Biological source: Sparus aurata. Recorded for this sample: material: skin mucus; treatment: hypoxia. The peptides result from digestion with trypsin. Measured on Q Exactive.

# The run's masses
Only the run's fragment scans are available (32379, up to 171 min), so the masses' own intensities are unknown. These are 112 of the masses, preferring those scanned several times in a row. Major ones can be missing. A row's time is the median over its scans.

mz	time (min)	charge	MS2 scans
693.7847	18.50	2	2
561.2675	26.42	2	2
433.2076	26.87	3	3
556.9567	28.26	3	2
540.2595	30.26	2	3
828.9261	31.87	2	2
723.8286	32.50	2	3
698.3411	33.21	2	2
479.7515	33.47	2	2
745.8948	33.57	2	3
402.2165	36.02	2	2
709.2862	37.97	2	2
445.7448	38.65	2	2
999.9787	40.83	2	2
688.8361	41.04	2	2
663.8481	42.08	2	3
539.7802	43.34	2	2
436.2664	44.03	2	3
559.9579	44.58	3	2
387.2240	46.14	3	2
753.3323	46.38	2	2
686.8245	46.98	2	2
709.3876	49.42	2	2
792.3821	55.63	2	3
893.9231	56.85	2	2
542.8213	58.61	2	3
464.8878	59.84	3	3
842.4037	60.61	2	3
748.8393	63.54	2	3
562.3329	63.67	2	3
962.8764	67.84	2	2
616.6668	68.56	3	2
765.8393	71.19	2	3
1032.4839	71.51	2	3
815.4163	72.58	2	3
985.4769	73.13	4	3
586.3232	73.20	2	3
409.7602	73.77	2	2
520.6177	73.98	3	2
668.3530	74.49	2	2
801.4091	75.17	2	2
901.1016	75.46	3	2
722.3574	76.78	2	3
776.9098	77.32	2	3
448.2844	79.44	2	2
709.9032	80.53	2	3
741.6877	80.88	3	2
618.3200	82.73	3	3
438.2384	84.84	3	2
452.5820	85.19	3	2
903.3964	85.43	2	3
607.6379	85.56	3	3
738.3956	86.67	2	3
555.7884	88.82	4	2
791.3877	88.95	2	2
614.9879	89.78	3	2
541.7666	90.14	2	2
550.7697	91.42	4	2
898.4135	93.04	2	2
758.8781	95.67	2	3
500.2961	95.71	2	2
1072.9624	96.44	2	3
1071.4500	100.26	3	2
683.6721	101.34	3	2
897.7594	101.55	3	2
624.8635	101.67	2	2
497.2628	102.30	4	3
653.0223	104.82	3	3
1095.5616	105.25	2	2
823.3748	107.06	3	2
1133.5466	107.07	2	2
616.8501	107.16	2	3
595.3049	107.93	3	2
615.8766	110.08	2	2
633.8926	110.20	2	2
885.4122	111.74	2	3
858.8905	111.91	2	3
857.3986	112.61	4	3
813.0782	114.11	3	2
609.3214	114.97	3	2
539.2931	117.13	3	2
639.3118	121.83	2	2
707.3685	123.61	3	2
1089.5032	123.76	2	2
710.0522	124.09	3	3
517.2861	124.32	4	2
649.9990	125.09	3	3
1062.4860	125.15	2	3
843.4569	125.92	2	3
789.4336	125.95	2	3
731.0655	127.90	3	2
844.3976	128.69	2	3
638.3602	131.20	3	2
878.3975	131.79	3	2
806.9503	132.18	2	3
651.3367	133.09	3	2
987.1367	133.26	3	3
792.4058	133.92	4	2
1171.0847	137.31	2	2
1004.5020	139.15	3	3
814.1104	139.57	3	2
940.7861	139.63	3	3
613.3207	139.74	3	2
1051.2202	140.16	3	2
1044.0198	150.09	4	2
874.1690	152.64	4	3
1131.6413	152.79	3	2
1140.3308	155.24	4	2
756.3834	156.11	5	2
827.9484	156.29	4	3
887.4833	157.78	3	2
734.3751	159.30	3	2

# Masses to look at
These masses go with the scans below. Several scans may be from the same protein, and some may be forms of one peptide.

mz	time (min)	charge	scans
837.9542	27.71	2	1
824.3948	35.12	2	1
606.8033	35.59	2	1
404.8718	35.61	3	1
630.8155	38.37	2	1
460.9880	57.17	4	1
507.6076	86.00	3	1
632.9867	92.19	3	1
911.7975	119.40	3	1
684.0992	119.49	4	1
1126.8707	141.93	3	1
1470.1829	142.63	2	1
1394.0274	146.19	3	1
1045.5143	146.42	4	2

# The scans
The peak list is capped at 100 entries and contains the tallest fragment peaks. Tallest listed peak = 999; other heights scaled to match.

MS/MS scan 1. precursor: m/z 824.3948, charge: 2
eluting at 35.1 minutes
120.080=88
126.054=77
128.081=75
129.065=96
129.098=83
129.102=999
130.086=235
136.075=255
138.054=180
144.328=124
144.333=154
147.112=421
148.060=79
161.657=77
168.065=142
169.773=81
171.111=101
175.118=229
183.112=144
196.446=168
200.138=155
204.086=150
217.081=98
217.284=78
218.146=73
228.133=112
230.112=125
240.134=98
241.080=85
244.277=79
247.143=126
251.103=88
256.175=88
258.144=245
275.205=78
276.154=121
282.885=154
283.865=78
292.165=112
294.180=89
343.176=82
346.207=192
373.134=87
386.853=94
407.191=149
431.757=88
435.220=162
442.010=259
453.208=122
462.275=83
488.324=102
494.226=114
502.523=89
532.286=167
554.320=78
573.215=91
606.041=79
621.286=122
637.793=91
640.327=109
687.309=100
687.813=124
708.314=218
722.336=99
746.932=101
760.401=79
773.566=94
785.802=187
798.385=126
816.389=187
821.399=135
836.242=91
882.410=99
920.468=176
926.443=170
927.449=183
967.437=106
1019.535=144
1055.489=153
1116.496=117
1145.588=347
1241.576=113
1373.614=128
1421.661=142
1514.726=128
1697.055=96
Identified fragments: y1-H2O (129.10), y1-NH3 (130.09), Imm-Y (136.08), y1 (147.11), y2-NH3 (258.14), b2 (292.17), y3 (346.21), b3 (407.19), y7++ (435.22), b4 (494.23), y4 (532.29), b12++ (687.31), b12++ 13C (687.81), b6 (722.34), y6 (798.39), y8 (926.44), y8 13C (927.45), y9 (1055.49), b10 (1116.50), y11 (1241.58), b12 (1373.61)
First choice: KYDSVEGAHEWAQK
Match confidence: 0.99

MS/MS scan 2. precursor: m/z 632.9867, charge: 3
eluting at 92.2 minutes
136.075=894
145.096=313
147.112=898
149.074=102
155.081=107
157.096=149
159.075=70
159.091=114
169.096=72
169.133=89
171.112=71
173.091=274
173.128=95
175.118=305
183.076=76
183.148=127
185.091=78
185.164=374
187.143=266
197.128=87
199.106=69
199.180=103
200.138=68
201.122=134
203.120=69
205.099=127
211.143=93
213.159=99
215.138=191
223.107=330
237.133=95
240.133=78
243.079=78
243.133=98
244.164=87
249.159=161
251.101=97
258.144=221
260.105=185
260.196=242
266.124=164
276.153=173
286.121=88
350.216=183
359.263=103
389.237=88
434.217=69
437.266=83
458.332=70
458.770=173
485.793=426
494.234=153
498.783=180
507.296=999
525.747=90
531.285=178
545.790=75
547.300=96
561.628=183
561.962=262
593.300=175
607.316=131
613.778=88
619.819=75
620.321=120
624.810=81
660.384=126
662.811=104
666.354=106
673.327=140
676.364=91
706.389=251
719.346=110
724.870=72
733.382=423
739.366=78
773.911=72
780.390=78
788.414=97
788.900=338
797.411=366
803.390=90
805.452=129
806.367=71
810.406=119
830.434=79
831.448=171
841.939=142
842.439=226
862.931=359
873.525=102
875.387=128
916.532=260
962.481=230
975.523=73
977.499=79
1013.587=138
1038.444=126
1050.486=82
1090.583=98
Identified fragments: Imm-Y (136.08), a2 (145.10), y1 (147.11), b2-H2O (155.08), b2 (173.09), y2-H2O (258.14), y2 (276.15), b3-H2O (286.12), y3 (389.24), y10++ (619.82), b12++ (673.33), y11++ (676.36), y12-NH3++ (724.87), y12++ (733.38), y13-NH3++ (788.90), y13++ (797.41), y14++ (862.93)
First choice: ATMQNLNDRLSTYLEK
Match confidence: 0.99
Probable co-eluting peptide: IVHQEVVKMEEDVVLK/3 at m/z 632.35, with b2 (213.16), y2 (260.20), b3 (350.22), y3 (359.26), y4 (458.33), b5 (607.32), b6 (706.39), b7 (805.45), y8 (962.48), y9 (1090.58)

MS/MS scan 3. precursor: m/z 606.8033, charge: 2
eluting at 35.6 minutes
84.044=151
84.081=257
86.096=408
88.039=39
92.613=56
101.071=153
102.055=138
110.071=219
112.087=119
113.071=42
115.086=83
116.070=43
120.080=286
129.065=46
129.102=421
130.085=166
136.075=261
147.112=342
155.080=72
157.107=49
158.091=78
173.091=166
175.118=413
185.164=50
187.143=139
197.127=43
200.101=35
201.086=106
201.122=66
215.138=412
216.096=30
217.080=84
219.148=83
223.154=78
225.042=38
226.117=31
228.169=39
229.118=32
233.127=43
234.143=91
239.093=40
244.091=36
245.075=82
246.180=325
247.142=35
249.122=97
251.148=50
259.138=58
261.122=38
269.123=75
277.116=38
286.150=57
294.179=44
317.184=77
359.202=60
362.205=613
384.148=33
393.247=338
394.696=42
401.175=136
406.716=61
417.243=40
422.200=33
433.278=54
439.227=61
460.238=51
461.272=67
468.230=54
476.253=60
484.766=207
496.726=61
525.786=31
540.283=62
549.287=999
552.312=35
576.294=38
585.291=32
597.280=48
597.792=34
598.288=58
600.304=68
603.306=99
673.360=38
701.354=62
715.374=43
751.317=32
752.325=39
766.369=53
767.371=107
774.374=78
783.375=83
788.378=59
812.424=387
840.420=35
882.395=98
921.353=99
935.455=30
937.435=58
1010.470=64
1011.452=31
Identified fragments: Imm-E-H2O (84.04), Imm-L/I (86.10), a1 (88.04), Imm-E (102.06), Imm-R-NH3 (112.09), Imm-Y (136.08), y1-H2O (157.11), y1-NH3 (158.09), y1 (175.12), a2 (217.08), b2 (245.08), y2-NH3 (259.14), b3-NH3 (384.15), b3 (401.18), y6++ (406.72), y3-NH3 (422.20), y3 (439.23), y7-NH3++ (476.25), y7++ (484.77), y8-H2O++ (540.28), y8++ (549.29), y4 (552.31), prec-H2O++ (597.79), prec-NH3++ (598.29), y5 (715.37), b6 (774.37), y6 (812.42), b7 (937.44)
First choice: DERPYIYTR
Match confidence: 0.99

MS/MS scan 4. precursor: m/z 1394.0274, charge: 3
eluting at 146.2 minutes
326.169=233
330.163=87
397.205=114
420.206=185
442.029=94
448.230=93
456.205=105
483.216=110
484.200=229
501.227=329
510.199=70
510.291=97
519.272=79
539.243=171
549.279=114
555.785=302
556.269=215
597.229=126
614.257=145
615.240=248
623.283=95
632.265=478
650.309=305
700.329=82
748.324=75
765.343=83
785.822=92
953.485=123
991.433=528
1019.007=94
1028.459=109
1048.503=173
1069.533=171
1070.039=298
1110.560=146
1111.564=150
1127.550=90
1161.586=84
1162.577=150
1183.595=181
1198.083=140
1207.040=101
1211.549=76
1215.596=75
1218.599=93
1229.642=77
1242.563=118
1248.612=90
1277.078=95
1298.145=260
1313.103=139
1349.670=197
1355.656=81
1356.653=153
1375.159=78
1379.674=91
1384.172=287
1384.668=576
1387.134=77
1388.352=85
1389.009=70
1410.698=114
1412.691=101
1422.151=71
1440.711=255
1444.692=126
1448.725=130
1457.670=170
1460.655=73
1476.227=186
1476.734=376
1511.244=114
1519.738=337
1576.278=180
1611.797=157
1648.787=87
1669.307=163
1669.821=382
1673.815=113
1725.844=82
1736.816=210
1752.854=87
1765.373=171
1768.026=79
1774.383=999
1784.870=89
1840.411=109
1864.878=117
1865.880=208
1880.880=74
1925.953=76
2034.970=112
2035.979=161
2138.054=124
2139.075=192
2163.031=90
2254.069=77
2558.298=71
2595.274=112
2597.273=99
Identified fragments: PLD internal (326.17), b3 (330.16), PLDA internal (397.21), y4 (420.21), b5-H2O (483.22), b5-NH3 (484.20), b5 (501.23), PLDAL internal (510.29), y5 (519.27), b6-H2O (614.26), b6-NH3 (615.24), b6 (632.27), y6 (650.31), y7-NH3 (748.32), y7 (765.34), y9 (991.43), y18++ (1019.01), b10 (1028.46), y19++ (1069.53), y19++ 13C (1070.04), y21++ (1162.58), y22++ (1198.08), b12-NH3 (1211.55), y11 (1218.60), y24++ (1298.15), y25++ (1355.66), y26-H2O++ (1375.16), y26++ (1384.17), y26++ 13C (1384.67), b14 (1412.69), y27++ (1440.71), y13 (1444.69), y28++ (1476.23), y28++ 13C (1476.73), y29-NH3++ (1511.24), y29++ (1519.74), y30++ (1576.28), y31++ (1611.80), y32++ (1669.31), y32++ 13C (1669.82), y33++ (1725.84), b34++ (1765.37), y34++ (1774.38), b18 (1784.87), y19 (2138.05), y19 13C (2139.08), y24 (2595.27)
First choice: TDLGNMPLDALSALGDSLAADTPRPELPEVKPEDMVSEGK picked at isotope +1
Match confidence: 0.99

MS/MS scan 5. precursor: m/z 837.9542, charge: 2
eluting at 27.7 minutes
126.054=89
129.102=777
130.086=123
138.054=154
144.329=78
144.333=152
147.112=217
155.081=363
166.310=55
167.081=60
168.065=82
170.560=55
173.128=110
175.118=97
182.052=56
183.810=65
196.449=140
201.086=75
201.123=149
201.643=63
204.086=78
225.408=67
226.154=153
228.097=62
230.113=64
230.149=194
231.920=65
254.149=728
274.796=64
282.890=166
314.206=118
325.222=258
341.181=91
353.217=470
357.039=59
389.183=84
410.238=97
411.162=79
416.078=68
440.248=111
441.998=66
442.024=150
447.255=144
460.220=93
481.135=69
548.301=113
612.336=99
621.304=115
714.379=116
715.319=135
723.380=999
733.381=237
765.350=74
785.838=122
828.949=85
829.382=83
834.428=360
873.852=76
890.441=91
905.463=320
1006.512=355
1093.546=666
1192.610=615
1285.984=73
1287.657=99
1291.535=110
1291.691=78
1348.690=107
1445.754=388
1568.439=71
Identified fragments: y1-H2O (129.10), y1-NH3 (130.09), y1 (147.11), PG internal (155.08), KP internal (226.15), ATG internal (230.11), b2 (230.15), PGV internal (254.15), PGVV internal (353.22), PGVVS internal (440.25), y5 (447.26), y6 (548.30), y17-H2O++ (714.38), y17++ (723.38), y9 (733.38), prec-H2O++ (828.95), y10 (834.43), y11 (905.46), y12 (1006.51), y13 (1093.55), y14 (1192.61), y15 (1291.69), y16 (1348.69), y17 (1445.75)
First choice: TKPGVVSTATGGATGSGVK
Match confidence: 0.99

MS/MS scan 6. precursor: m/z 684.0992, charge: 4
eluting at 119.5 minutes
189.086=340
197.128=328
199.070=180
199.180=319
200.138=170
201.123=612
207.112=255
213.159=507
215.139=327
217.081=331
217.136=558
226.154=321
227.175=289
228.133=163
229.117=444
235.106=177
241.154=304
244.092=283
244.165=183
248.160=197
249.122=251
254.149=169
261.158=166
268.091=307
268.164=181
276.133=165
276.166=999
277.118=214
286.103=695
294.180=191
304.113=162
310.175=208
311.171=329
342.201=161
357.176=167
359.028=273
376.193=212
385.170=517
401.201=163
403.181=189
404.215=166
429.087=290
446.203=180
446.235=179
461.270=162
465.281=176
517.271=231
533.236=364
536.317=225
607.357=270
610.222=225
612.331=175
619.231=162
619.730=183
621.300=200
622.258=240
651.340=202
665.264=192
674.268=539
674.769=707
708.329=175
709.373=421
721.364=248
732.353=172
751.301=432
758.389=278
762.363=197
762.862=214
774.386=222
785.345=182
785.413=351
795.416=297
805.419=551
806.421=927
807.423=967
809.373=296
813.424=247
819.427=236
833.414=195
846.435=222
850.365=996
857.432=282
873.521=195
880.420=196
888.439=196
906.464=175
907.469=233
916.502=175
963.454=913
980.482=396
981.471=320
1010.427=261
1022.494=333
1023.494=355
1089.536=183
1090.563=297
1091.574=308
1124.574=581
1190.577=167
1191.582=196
Identified fragments: y2 (248.16), b3-H2O (268.16), b4 (401.20), y5 (461.27), y6 (621.30), y7 (708.33), y8 (809.37), y9 (880.42), y20-NH3++ (981.47), y11 (1022.49), y11 13C (1023.49), y13 (1190.58), y13 13C (1191.58)
First choice: TALDLLAGDFETAPKPAAAATSC[Carbamidomethyl]AAATK
Match confidence: 0.90

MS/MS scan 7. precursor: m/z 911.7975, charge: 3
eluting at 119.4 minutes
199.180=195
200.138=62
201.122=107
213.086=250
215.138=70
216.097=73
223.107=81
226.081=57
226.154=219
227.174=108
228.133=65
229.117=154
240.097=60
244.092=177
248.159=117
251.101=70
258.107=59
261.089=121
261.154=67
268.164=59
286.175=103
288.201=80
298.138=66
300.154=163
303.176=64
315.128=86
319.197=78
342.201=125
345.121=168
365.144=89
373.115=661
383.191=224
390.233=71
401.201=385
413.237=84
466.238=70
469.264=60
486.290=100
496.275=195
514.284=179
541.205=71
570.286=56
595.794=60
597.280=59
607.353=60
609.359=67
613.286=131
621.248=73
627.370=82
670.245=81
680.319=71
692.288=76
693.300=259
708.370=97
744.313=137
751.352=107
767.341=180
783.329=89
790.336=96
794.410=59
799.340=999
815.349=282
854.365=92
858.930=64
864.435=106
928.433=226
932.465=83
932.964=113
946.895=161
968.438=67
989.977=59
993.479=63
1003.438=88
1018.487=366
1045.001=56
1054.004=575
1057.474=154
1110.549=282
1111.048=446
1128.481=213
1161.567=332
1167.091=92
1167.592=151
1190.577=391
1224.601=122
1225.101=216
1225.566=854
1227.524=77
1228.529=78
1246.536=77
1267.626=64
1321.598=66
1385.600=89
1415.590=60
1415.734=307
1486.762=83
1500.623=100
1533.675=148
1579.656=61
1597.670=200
The same neutral mass as scan 6, in a different charge state and at about the same time. Shared peaks include scan 6's b4, y2 and y13.
Identified fragments: AGD internal (244.09), y2 (248.16), b3-H2O (268.16), b3 (286.18), ALD internal (300.15), y3 (319.20), LDL internal (342.20), b4-H2O (383.19), y4 (390.23), b4 (401.20), ALDL internal (413.24), a5 (486.29), b5-H2O (496.28), b5 (514.28), y13++ (595.79), b6-H2O (609.36), b6 (627.37), y15++ (708.37), y17++ (794.41), y18++ (858.93), y19++ (932.47), y19++ 13C (932.96), y20++ (989.98), y21++ (1018.49), y22-H2O++ (1045.00), y22++ (1054.00), y23++ (1110.55), y23++ 13C (1111.05), y24++ (1167.09), y24++ 13C (1167.59), y13 (1190.58), y25++ (1224.60), y25++ 13C (1225.10), y15 (1415.73), y16 (1486.76)
First choice: TALDLLAGDFETAPKPAAAATSC[Carbamidomethyl]AAATK
Match confidence: 0.99
Probable co-eluting peptide: LIPDC[Carbamidomethyl]PAELAM[Oxidation]MYQR/2 at m/z 912.43, with b2 (227.17), y2 (303.18), y3 (466.24), y4 (597.28), y5 (744.31), y6 (815.35), y7 (928.43), y8 (1057.47), y10 (1225.57), y11 (1385.60), y12 (1500.62), y13 (1597.67)

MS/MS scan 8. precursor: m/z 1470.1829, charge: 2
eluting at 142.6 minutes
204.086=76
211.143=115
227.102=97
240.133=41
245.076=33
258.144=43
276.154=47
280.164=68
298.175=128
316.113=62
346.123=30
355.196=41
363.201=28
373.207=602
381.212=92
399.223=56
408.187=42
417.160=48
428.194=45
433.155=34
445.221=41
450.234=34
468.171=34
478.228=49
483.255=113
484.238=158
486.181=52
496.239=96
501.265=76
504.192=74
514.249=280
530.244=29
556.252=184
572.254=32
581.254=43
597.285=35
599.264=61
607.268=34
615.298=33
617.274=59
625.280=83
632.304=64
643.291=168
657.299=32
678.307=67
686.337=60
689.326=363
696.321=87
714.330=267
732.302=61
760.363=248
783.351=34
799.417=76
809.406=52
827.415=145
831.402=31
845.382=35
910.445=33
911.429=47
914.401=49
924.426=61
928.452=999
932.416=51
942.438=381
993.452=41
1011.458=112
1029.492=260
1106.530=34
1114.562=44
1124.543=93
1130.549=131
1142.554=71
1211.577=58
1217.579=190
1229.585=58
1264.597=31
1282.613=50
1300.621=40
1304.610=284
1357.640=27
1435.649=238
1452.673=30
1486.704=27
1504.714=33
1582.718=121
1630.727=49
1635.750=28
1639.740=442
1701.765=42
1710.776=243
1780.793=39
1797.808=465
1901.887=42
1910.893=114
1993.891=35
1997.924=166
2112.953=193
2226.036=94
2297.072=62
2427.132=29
Identified fragments: b2 (211.14), PE internal (227.10), PAA internal (240.13), DE internal (245.08), y2-H2O (258.14), y2 (276.15), b3-H2O (280.16), b3 (298.18), DEA internal (316.11), TDE internal (346.12), y3-H2O (355.20), y3 (373.21), b4-H2O (381.21), b4 (399.22), TDEA internal (417.16), PAAGM internal (428.19), STDE internal (433.16), y4-H2O (483.26), y4-NH3 (484.24), b5-H2O (496.24), y4 (501.27), b5 (514.25), PAAGMQ internal (556.25), a6 (615.30), b6-H2O (625.28), y5 (632.30), b6 (643.29), a7 (686.34), y6 (689.33), b7-H2O (696.32), b7 (714.33), y7 (760.36), y15-NH3++ (783.35), a8 (799.42), b8-H2O (809.41), b8 (827.42), y8 (831.40), y9-H2O (910.45), y9-NH3 (911.43), b9-H2O (924.43), y9 (928.45), b9 (942.44), b10-H2O (1011.46), a11 (1114.56), b11-H2O (1124.54), y11 (1130.55), b11 (1142.55), b12-H2O (1211.58), y12 (1217.58), b12 (1229.59), b13-H2O (1282.61), b13 (1300.62), y13 (1304.61), b14 (1357.64), y14 (1435.65), b15-H2O (1486.70), b15 (1504.71), y15 (1582.72), b16 (1635.75), y16 (1639.74), y17 (1710.78), y18-NH3 (1780.79), y18 (1797.81), b20-H2O (1993.89), y20 (1997.92), y21 (2112.95), y22 (2226.04), y23 (2297.07)
First choice: PLSTDEALDSLSAGFMSSTTPAAGMQPEK
Match confidence: 0.99

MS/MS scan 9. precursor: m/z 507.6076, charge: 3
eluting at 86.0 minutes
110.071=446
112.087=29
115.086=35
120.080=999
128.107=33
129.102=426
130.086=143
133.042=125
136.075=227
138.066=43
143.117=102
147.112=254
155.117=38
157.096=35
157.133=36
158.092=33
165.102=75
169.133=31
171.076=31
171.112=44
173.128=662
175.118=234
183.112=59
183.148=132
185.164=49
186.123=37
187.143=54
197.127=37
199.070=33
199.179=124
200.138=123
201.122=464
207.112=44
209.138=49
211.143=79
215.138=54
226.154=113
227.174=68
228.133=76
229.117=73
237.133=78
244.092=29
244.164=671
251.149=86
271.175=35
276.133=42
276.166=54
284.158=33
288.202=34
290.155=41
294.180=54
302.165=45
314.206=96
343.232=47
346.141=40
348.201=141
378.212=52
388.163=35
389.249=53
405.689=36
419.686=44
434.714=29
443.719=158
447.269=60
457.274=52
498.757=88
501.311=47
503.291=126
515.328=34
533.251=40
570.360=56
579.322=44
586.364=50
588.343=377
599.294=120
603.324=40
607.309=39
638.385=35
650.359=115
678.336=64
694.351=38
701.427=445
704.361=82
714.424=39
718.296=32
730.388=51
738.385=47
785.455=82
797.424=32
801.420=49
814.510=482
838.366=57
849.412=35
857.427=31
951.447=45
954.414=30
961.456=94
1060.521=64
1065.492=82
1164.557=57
Identified fragments: Imm-H (110.07), y1-H2O (129.10), y1-NH3 (130.09), Imm-C(cam) (133.04), y1 (147.11), a2 (183.15), b2 (211.14), y2-H2O (226.15), y2 (244.16), y3 (343.23), PLH internal (348.20), C[Carbamidomethyl]LN internal (388.16), PLHV internal (447.27), y4 (457.27), y5 (570.36), y10++ (599.29), PLHVC[Carbamidomethyl]A internal (678.34), y12++ (704.36), y6 (730.39), y7 (801.42), b8 (951.45), y8 (961.46), y9 (1060.52)
First choice: LPLHVC[Carbamidomethyl]AC[Carbamidomethyl]LNVPK
Match confidence: 0.99

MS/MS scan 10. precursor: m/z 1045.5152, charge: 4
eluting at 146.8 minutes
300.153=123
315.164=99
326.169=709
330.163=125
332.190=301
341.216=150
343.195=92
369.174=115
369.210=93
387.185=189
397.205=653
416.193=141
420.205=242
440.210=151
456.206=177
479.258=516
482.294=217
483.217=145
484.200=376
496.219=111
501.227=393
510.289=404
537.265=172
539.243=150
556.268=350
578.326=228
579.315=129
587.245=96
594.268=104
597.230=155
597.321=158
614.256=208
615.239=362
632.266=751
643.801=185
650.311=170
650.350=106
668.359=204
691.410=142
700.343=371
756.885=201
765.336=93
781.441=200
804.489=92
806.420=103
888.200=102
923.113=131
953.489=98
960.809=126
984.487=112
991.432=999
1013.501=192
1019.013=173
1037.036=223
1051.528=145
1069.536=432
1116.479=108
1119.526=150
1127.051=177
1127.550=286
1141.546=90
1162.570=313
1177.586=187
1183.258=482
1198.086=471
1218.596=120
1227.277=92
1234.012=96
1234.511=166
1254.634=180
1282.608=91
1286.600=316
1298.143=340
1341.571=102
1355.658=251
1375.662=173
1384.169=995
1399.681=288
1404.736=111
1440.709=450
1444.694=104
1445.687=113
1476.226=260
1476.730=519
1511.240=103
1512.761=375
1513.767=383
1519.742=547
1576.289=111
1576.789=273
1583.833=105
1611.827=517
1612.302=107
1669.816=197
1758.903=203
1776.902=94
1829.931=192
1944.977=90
Identified fragments: LDA internal (300.15), y3-H2O (315.16), PLD internal (326.17), b3 (330.16), ALSA internal (343.20), b4-H2O (369.17), b4 (387.19), PLDA internal (397.21), LGNM internal (416.19), y4 (420.21), b5-H2O (483.22), b5-NH3 (484.20), y9++ (496.22), b5 (501.23), PLDAL internal (510.29), PLDALS internal (597.32), b6-H2O (614.26), b6-NH3 (615.24), b6 (632.27), y6 (650.31), y7 (765.34), y26+++ (923.11), y27+++ (960.81), y28+++ (984.49), y9 (991.43), y29+++ (1013.50), y18++ (1019.01), y19++ (1069.54), y10 (1119.53), y20++ (1127.05), y20++ 13C (1127.55), b11 (1141.55), y21++ (1162.57), y34+++ (1183.26), y22++ (1198.09), y11 (1218.60), y23++ (1254.63), y24++ (1298.14), y25++ (1355.66), y26-NH3++ (1375.66), y26++ (1384.17), y27++ (1440.71), y13 (1444.69), y13 13C (1445.69), y28++ (1476.23), y28++ 13C (1476.73), y29-NH3++ (1511.24), y29++ (1519.74), y30++ (1576.29), y30++ 13C (1576.79)
First choice: TDLGNMPLDALSALGDSLAADTPRPELPEVKPEDMVSEGK
Match confidence: 0.99

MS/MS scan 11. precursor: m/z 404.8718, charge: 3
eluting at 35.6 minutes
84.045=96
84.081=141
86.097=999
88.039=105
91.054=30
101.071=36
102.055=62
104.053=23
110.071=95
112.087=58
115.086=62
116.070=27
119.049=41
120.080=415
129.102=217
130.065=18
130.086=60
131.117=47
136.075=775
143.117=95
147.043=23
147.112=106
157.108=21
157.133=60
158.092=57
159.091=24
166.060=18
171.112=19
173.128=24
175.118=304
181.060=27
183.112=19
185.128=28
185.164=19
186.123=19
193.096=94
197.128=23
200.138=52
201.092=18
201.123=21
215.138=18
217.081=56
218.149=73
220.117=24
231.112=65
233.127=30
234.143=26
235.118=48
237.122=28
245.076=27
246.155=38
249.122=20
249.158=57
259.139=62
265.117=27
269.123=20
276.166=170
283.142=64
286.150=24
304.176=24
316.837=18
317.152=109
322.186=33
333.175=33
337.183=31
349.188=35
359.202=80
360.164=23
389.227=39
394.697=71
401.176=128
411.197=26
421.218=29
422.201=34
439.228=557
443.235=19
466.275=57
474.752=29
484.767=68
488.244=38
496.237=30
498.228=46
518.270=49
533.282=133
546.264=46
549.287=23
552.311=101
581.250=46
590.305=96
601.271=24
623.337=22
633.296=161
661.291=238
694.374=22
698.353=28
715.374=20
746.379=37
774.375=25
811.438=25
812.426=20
The same neutral mass as scan 3, at another charge and at about the same time. Recurring here: that scan's b6, y1, y3, y4, y5, y6, y7++ and y8++.
Identified fragments: Imm-E-H2O (84.05), Imm-L/I (86.10), a1 (88.04), Imm-E (102.06), Imm-R-NH3 (112.09), Imm-Y (136.08), y1-H2O (157.11), y1-NH3 (158.09), y1 (175.12), b3++ (201.09), a2 (217.08), y3++ (220.12), YT-CO internal (237.12), b2 (245.08), y2-NH3 (259.14), YT internal (265.12), y2 (276.17), ER internal (286.15), y5-H2O++ (349.19), b3 (401.18), y3-H2O (421.22), y3-NH3 (422.20), y3 (439.23), y7++ (484.77), b4 (498.23), ERPY internal (546.26), y8++ (549.29), y4 (552.31), a5 (633.30), b5 (661.29), y5-NH3 (698.35), y5 (715.37), a6 (746.38), b6 (774.38), y6 (812.43)
First choice: DERPYIYTR
Match confidence: 0.99

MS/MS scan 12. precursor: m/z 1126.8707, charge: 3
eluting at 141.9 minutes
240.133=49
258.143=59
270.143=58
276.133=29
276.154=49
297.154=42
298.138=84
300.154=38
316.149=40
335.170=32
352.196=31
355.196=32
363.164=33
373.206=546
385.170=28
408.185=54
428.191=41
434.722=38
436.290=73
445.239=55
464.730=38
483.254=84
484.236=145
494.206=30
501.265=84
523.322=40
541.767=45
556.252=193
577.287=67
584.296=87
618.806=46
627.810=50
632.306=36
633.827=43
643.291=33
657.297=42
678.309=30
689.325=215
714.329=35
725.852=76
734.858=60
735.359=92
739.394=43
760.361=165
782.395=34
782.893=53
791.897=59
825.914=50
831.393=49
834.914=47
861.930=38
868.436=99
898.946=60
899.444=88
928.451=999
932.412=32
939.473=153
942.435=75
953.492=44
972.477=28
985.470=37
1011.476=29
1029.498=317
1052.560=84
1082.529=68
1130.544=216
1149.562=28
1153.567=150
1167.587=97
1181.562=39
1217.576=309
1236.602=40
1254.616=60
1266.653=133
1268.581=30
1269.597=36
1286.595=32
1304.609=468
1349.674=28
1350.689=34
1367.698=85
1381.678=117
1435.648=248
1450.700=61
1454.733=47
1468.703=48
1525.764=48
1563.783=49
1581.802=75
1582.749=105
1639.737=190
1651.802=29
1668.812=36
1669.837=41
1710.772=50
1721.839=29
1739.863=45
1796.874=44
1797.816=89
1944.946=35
Relative to scan 8, the neutral mass is about 439.24 Da heavier. Shared peaks include that scan's y9, y11, y12, y13, y14, y16, y17 and y18. Moved by the same mass: that scan's b5 to 953.49 (b9 here), b6 to 1082.53 (b10 here), b7 to 1153.57 (b11 here), b8 to 1266.65 (b12 here), b9 to 1381.68 (b13 here).
Identified fragments: PAA internal (240.13), y2-H2O (258.14), TPA internal (270.14), AGF internal (276.13), y2 (276.15), PAAG internal (297.15), LDS-H2O internal (298.14), ALD internal (300.15), LDS internal (316.15), y3-H2O (355.20), SAGF internal (363.16), y3 (373.21), PAAGM internal (428.19), PKPL internal (436.29), y9++ (464.73), y4-H2O (483.25), y4-NH3 (484.24), y4 (501.27), PKPLS internal (523.32), b10++ (541.77), PAAGMQ internal (556.25), b11++ (577.29), y5 (632.31), b12++ (633.83), PLSTDE internal (643.29), y6 (689.33), b14-H2O++ (725.85), b14++ (734.86), b14++ 13C (735.36), y7 (760.36), b15-H2O++ (782.40), b15-NH3++ (782.89), b16-H2O++ (825.91), y8 (831.39), b16++ (834.91), b18++ (898.95), b18++ 13C (899.44), y9 (928.45), b9 (953.49), b19++ (972.48), y10 (1029.50), b10 (1082.53), y11 (1130.54), b11 (1153.57), y12 (1217.58), b12 (1266.65), y13-H2O (1286.60), y13 (1304.61), b13 (1381.68), y14 (1435.65), b14-H2O (1450.70), b14 (1468.70), b15-H2O (1563.78), b15 (1581.80), y31++ (1582.75), y16 (1639.74), b16-NH3 (1651.80), b16 (1668.81), y17 (1710.77), b17-H2O (1721.84), b17 (1739.86), b18 (1796.87), y18 (1797.82)
First choice: DVPKPLSTDEALDSLSAGFMSSTTPAAGMQPEK
Match confidence: 0.99

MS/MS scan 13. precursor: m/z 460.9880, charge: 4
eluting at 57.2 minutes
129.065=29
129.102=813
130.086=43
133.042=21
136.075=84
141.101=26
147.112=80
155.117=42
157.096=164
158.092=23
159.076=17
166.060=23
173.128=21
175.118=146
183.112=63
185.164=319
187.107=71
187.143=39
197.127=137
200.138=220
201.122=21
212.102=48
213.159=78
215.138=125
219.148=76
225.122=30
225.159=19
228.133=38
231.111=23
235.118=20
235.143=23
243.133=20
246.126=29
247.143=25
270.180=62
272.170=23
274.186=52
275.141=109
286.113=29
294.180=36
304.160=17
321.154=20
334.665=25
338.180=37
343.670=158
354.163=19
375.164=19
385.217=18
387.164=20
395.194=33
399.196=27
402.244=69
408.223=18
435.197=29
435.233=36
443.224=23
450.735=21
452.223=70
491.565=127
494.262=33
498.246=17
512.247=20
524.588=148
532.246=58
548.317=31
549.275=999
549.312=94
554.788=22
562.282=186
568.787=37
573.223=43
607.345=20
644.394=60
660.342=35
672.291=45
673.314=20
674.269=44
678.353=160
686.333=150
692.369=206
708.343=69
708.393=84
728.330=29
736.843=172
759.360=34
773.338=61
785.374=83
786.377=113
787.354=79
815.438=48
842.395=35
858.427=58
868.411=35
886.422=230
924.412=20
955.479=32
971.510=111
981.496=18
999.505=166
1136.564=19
Identified fragments: a2 (129.10), Imm-Y (136.08), b2 (157.10), y1-NH3 (158.09), y1 (175.12), VL-CO internal (185.16), TI-CO internal (187.14), TI-H2O internal (197.13), PN internal (212.10), VL internal (213.16), TI internal (215.14), HP internal (235.12), b3 (270.18), y4++ (275.14), y2-NH3 (321.15), y2 (338.18), y5++ (343.67), PNY internal (375.16), y3-NH3 (435.20), y7++ (450.74), y3 (452.22), y12+++ (491.57), y13+++ (524.59), y4-NH3 (532.25), y4 (549.28), y14+++ (562.28), y5 (686.33), y12-NH3++ (728.33), y12++ (736.84), y13++ (786.38)
First choice: GVLVGERDDTIHPNYR
Match confidence: 0.99

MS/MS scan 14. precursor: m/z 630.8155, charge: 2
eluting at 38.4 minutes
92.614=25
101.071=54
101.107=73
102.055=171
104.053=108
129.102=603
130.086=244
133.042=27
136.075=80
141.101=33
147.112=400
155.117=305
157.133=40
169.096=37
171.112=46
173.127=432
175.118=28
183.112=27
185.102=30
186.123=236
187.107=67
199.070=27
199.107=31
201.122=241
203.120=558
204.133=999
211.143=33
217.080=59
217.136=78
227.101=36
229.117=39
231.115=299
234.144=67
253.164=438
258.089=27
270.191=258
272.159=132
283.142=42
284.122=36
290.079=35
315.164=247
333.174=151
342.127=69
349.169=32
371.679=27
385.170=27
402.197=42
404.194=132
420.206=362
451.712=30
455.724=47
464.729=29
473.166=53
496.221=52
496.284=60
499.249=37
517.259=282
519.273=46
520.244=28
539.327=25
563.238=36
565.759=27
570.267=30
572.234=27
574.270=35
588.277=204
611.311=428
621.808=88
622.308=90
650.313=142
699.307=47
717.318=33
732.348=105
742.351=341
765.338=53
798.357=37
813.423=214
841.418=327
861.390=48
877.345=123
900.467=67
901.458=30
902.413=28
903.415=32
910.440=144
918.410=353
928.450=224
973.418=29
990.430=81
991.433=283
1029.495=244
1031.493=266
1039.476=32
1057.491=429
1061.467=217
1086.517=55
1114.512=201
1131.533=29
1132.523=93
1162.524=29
Identified fragments: Imm-K (101.11), Imm-E (102.06), Imm-M (104.05), y1-H2O (129.10), y1-NH3 (130.09), y1 (147.11), y2-H2O (186.12), y2-NH3 (187.11), SE-H2O internal (199.07), PE-CO internal (199.11), MV-CO internal (203.12), y2 (204.13), SE internal (217.08), PE internal (227.10), MV internal (231.12), b2-NH3 (253.16), b2 (270.19), y3-H2O (315.16), y3 (333.17), PED internal (342.13), b6++ (371.68), y4-H2O (402.20), y4 (420.21), b8-H2O++ (455.72), b8++ (464.73), PEDM internal (473.17), y9++ (496.22), b4 (496.28), y5 (519.27), b9-H2O++ (520.24), y10-NH3++ (565.76), PEDMV internal (572.23), y10++ (574.27), b5 (611.31), prec-H2O++ (621.81), prec-H2O++ 13C (622.31), y6 (650.31), b6 (742.35), y7 (765.34), a7 (813.42), b7 (841.42), b8-H2O (910.44), b8 (928.45), y9-H2O (973.42), y9 (991.43), a9 (1029.50), b9-H2O (1039.48), b9 (1057.49), a10 (1086.52), b10 (1114.51)
First choice: LRPEDMVSEGK
Match confidence: 0.99
Probable co-eluting peptide: TVALC[Carbamidomethyl]EPSPC[Carbamidomethyl]K/2 at m/z 631.30, with b2 (201.12), b3 (272.16), y3 (404.19), y5 (588.28), y6 (717.32), y7 (877.35), y8 (990.43), y9 (1061.47)

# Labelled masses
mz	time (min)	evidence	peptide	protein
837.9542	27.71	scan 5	TKPGVVSTATGGATGSGVK	cast
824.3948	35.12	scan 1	KYDSVEGAHEWAQK	cpdp
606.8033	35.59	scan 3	DERPYIYTR	cpdp
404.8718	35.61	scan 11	DERPYIYTR	cpdp
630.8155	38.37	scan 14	LRPEDMVSEGK	cast
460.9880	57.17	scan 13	GVLVGERDDTIHPNYR	cast
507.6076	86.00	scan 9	LPLHVC[Carbamidomethyl]AC[Carbamidomethyl]LNVPK	cpdp
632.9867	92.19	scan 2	ATMQNLNDRLSTYLEK	krt98 (or a close relative)
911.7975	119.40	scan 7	TALDLLAGDFETAPKPAAAATSC[Carbamidomethyl]AAATK	cast
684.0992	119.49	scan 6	TALDLLAGDFETAPKPAAAATSC[Carbamidomethyl]AAATK	cast
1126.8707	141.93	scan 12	DVPKPLSTDEALDSLSAGFMSSTTPAAGMQPEK	cast
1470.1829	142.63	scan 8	PLSTDEALDSLSAGFMSSTTPAAGMQPEK	cast
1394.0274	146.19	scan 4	TDLGNMPLDALSALGDSLAADTPRPELPEVKPEDMVSEGK picked at isotope +1	cast
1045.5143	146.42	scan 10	TDLGNMPLDALSALGDSLAADTPRPELPEVKPEDMVSEGK	cast

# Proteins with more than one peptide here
- Scans 1, 3, 9 and 11: 3 peptides of Deoxyribodipyrimidine photo-lyase (cpdp, A0A671ULS9). These scans cover residues 140-152, 399-412 and 420-428 of its 547 residues.
- Scans 4, 5, 6, 7, 8, 10, 12, 13 and 14: 7 peptides of Calpastatin (cast, A0A671UB59). These scans cover residues 58-76, 288-320, 406-416, 422-437, 553-592 and 956-983 of its 1064 residues.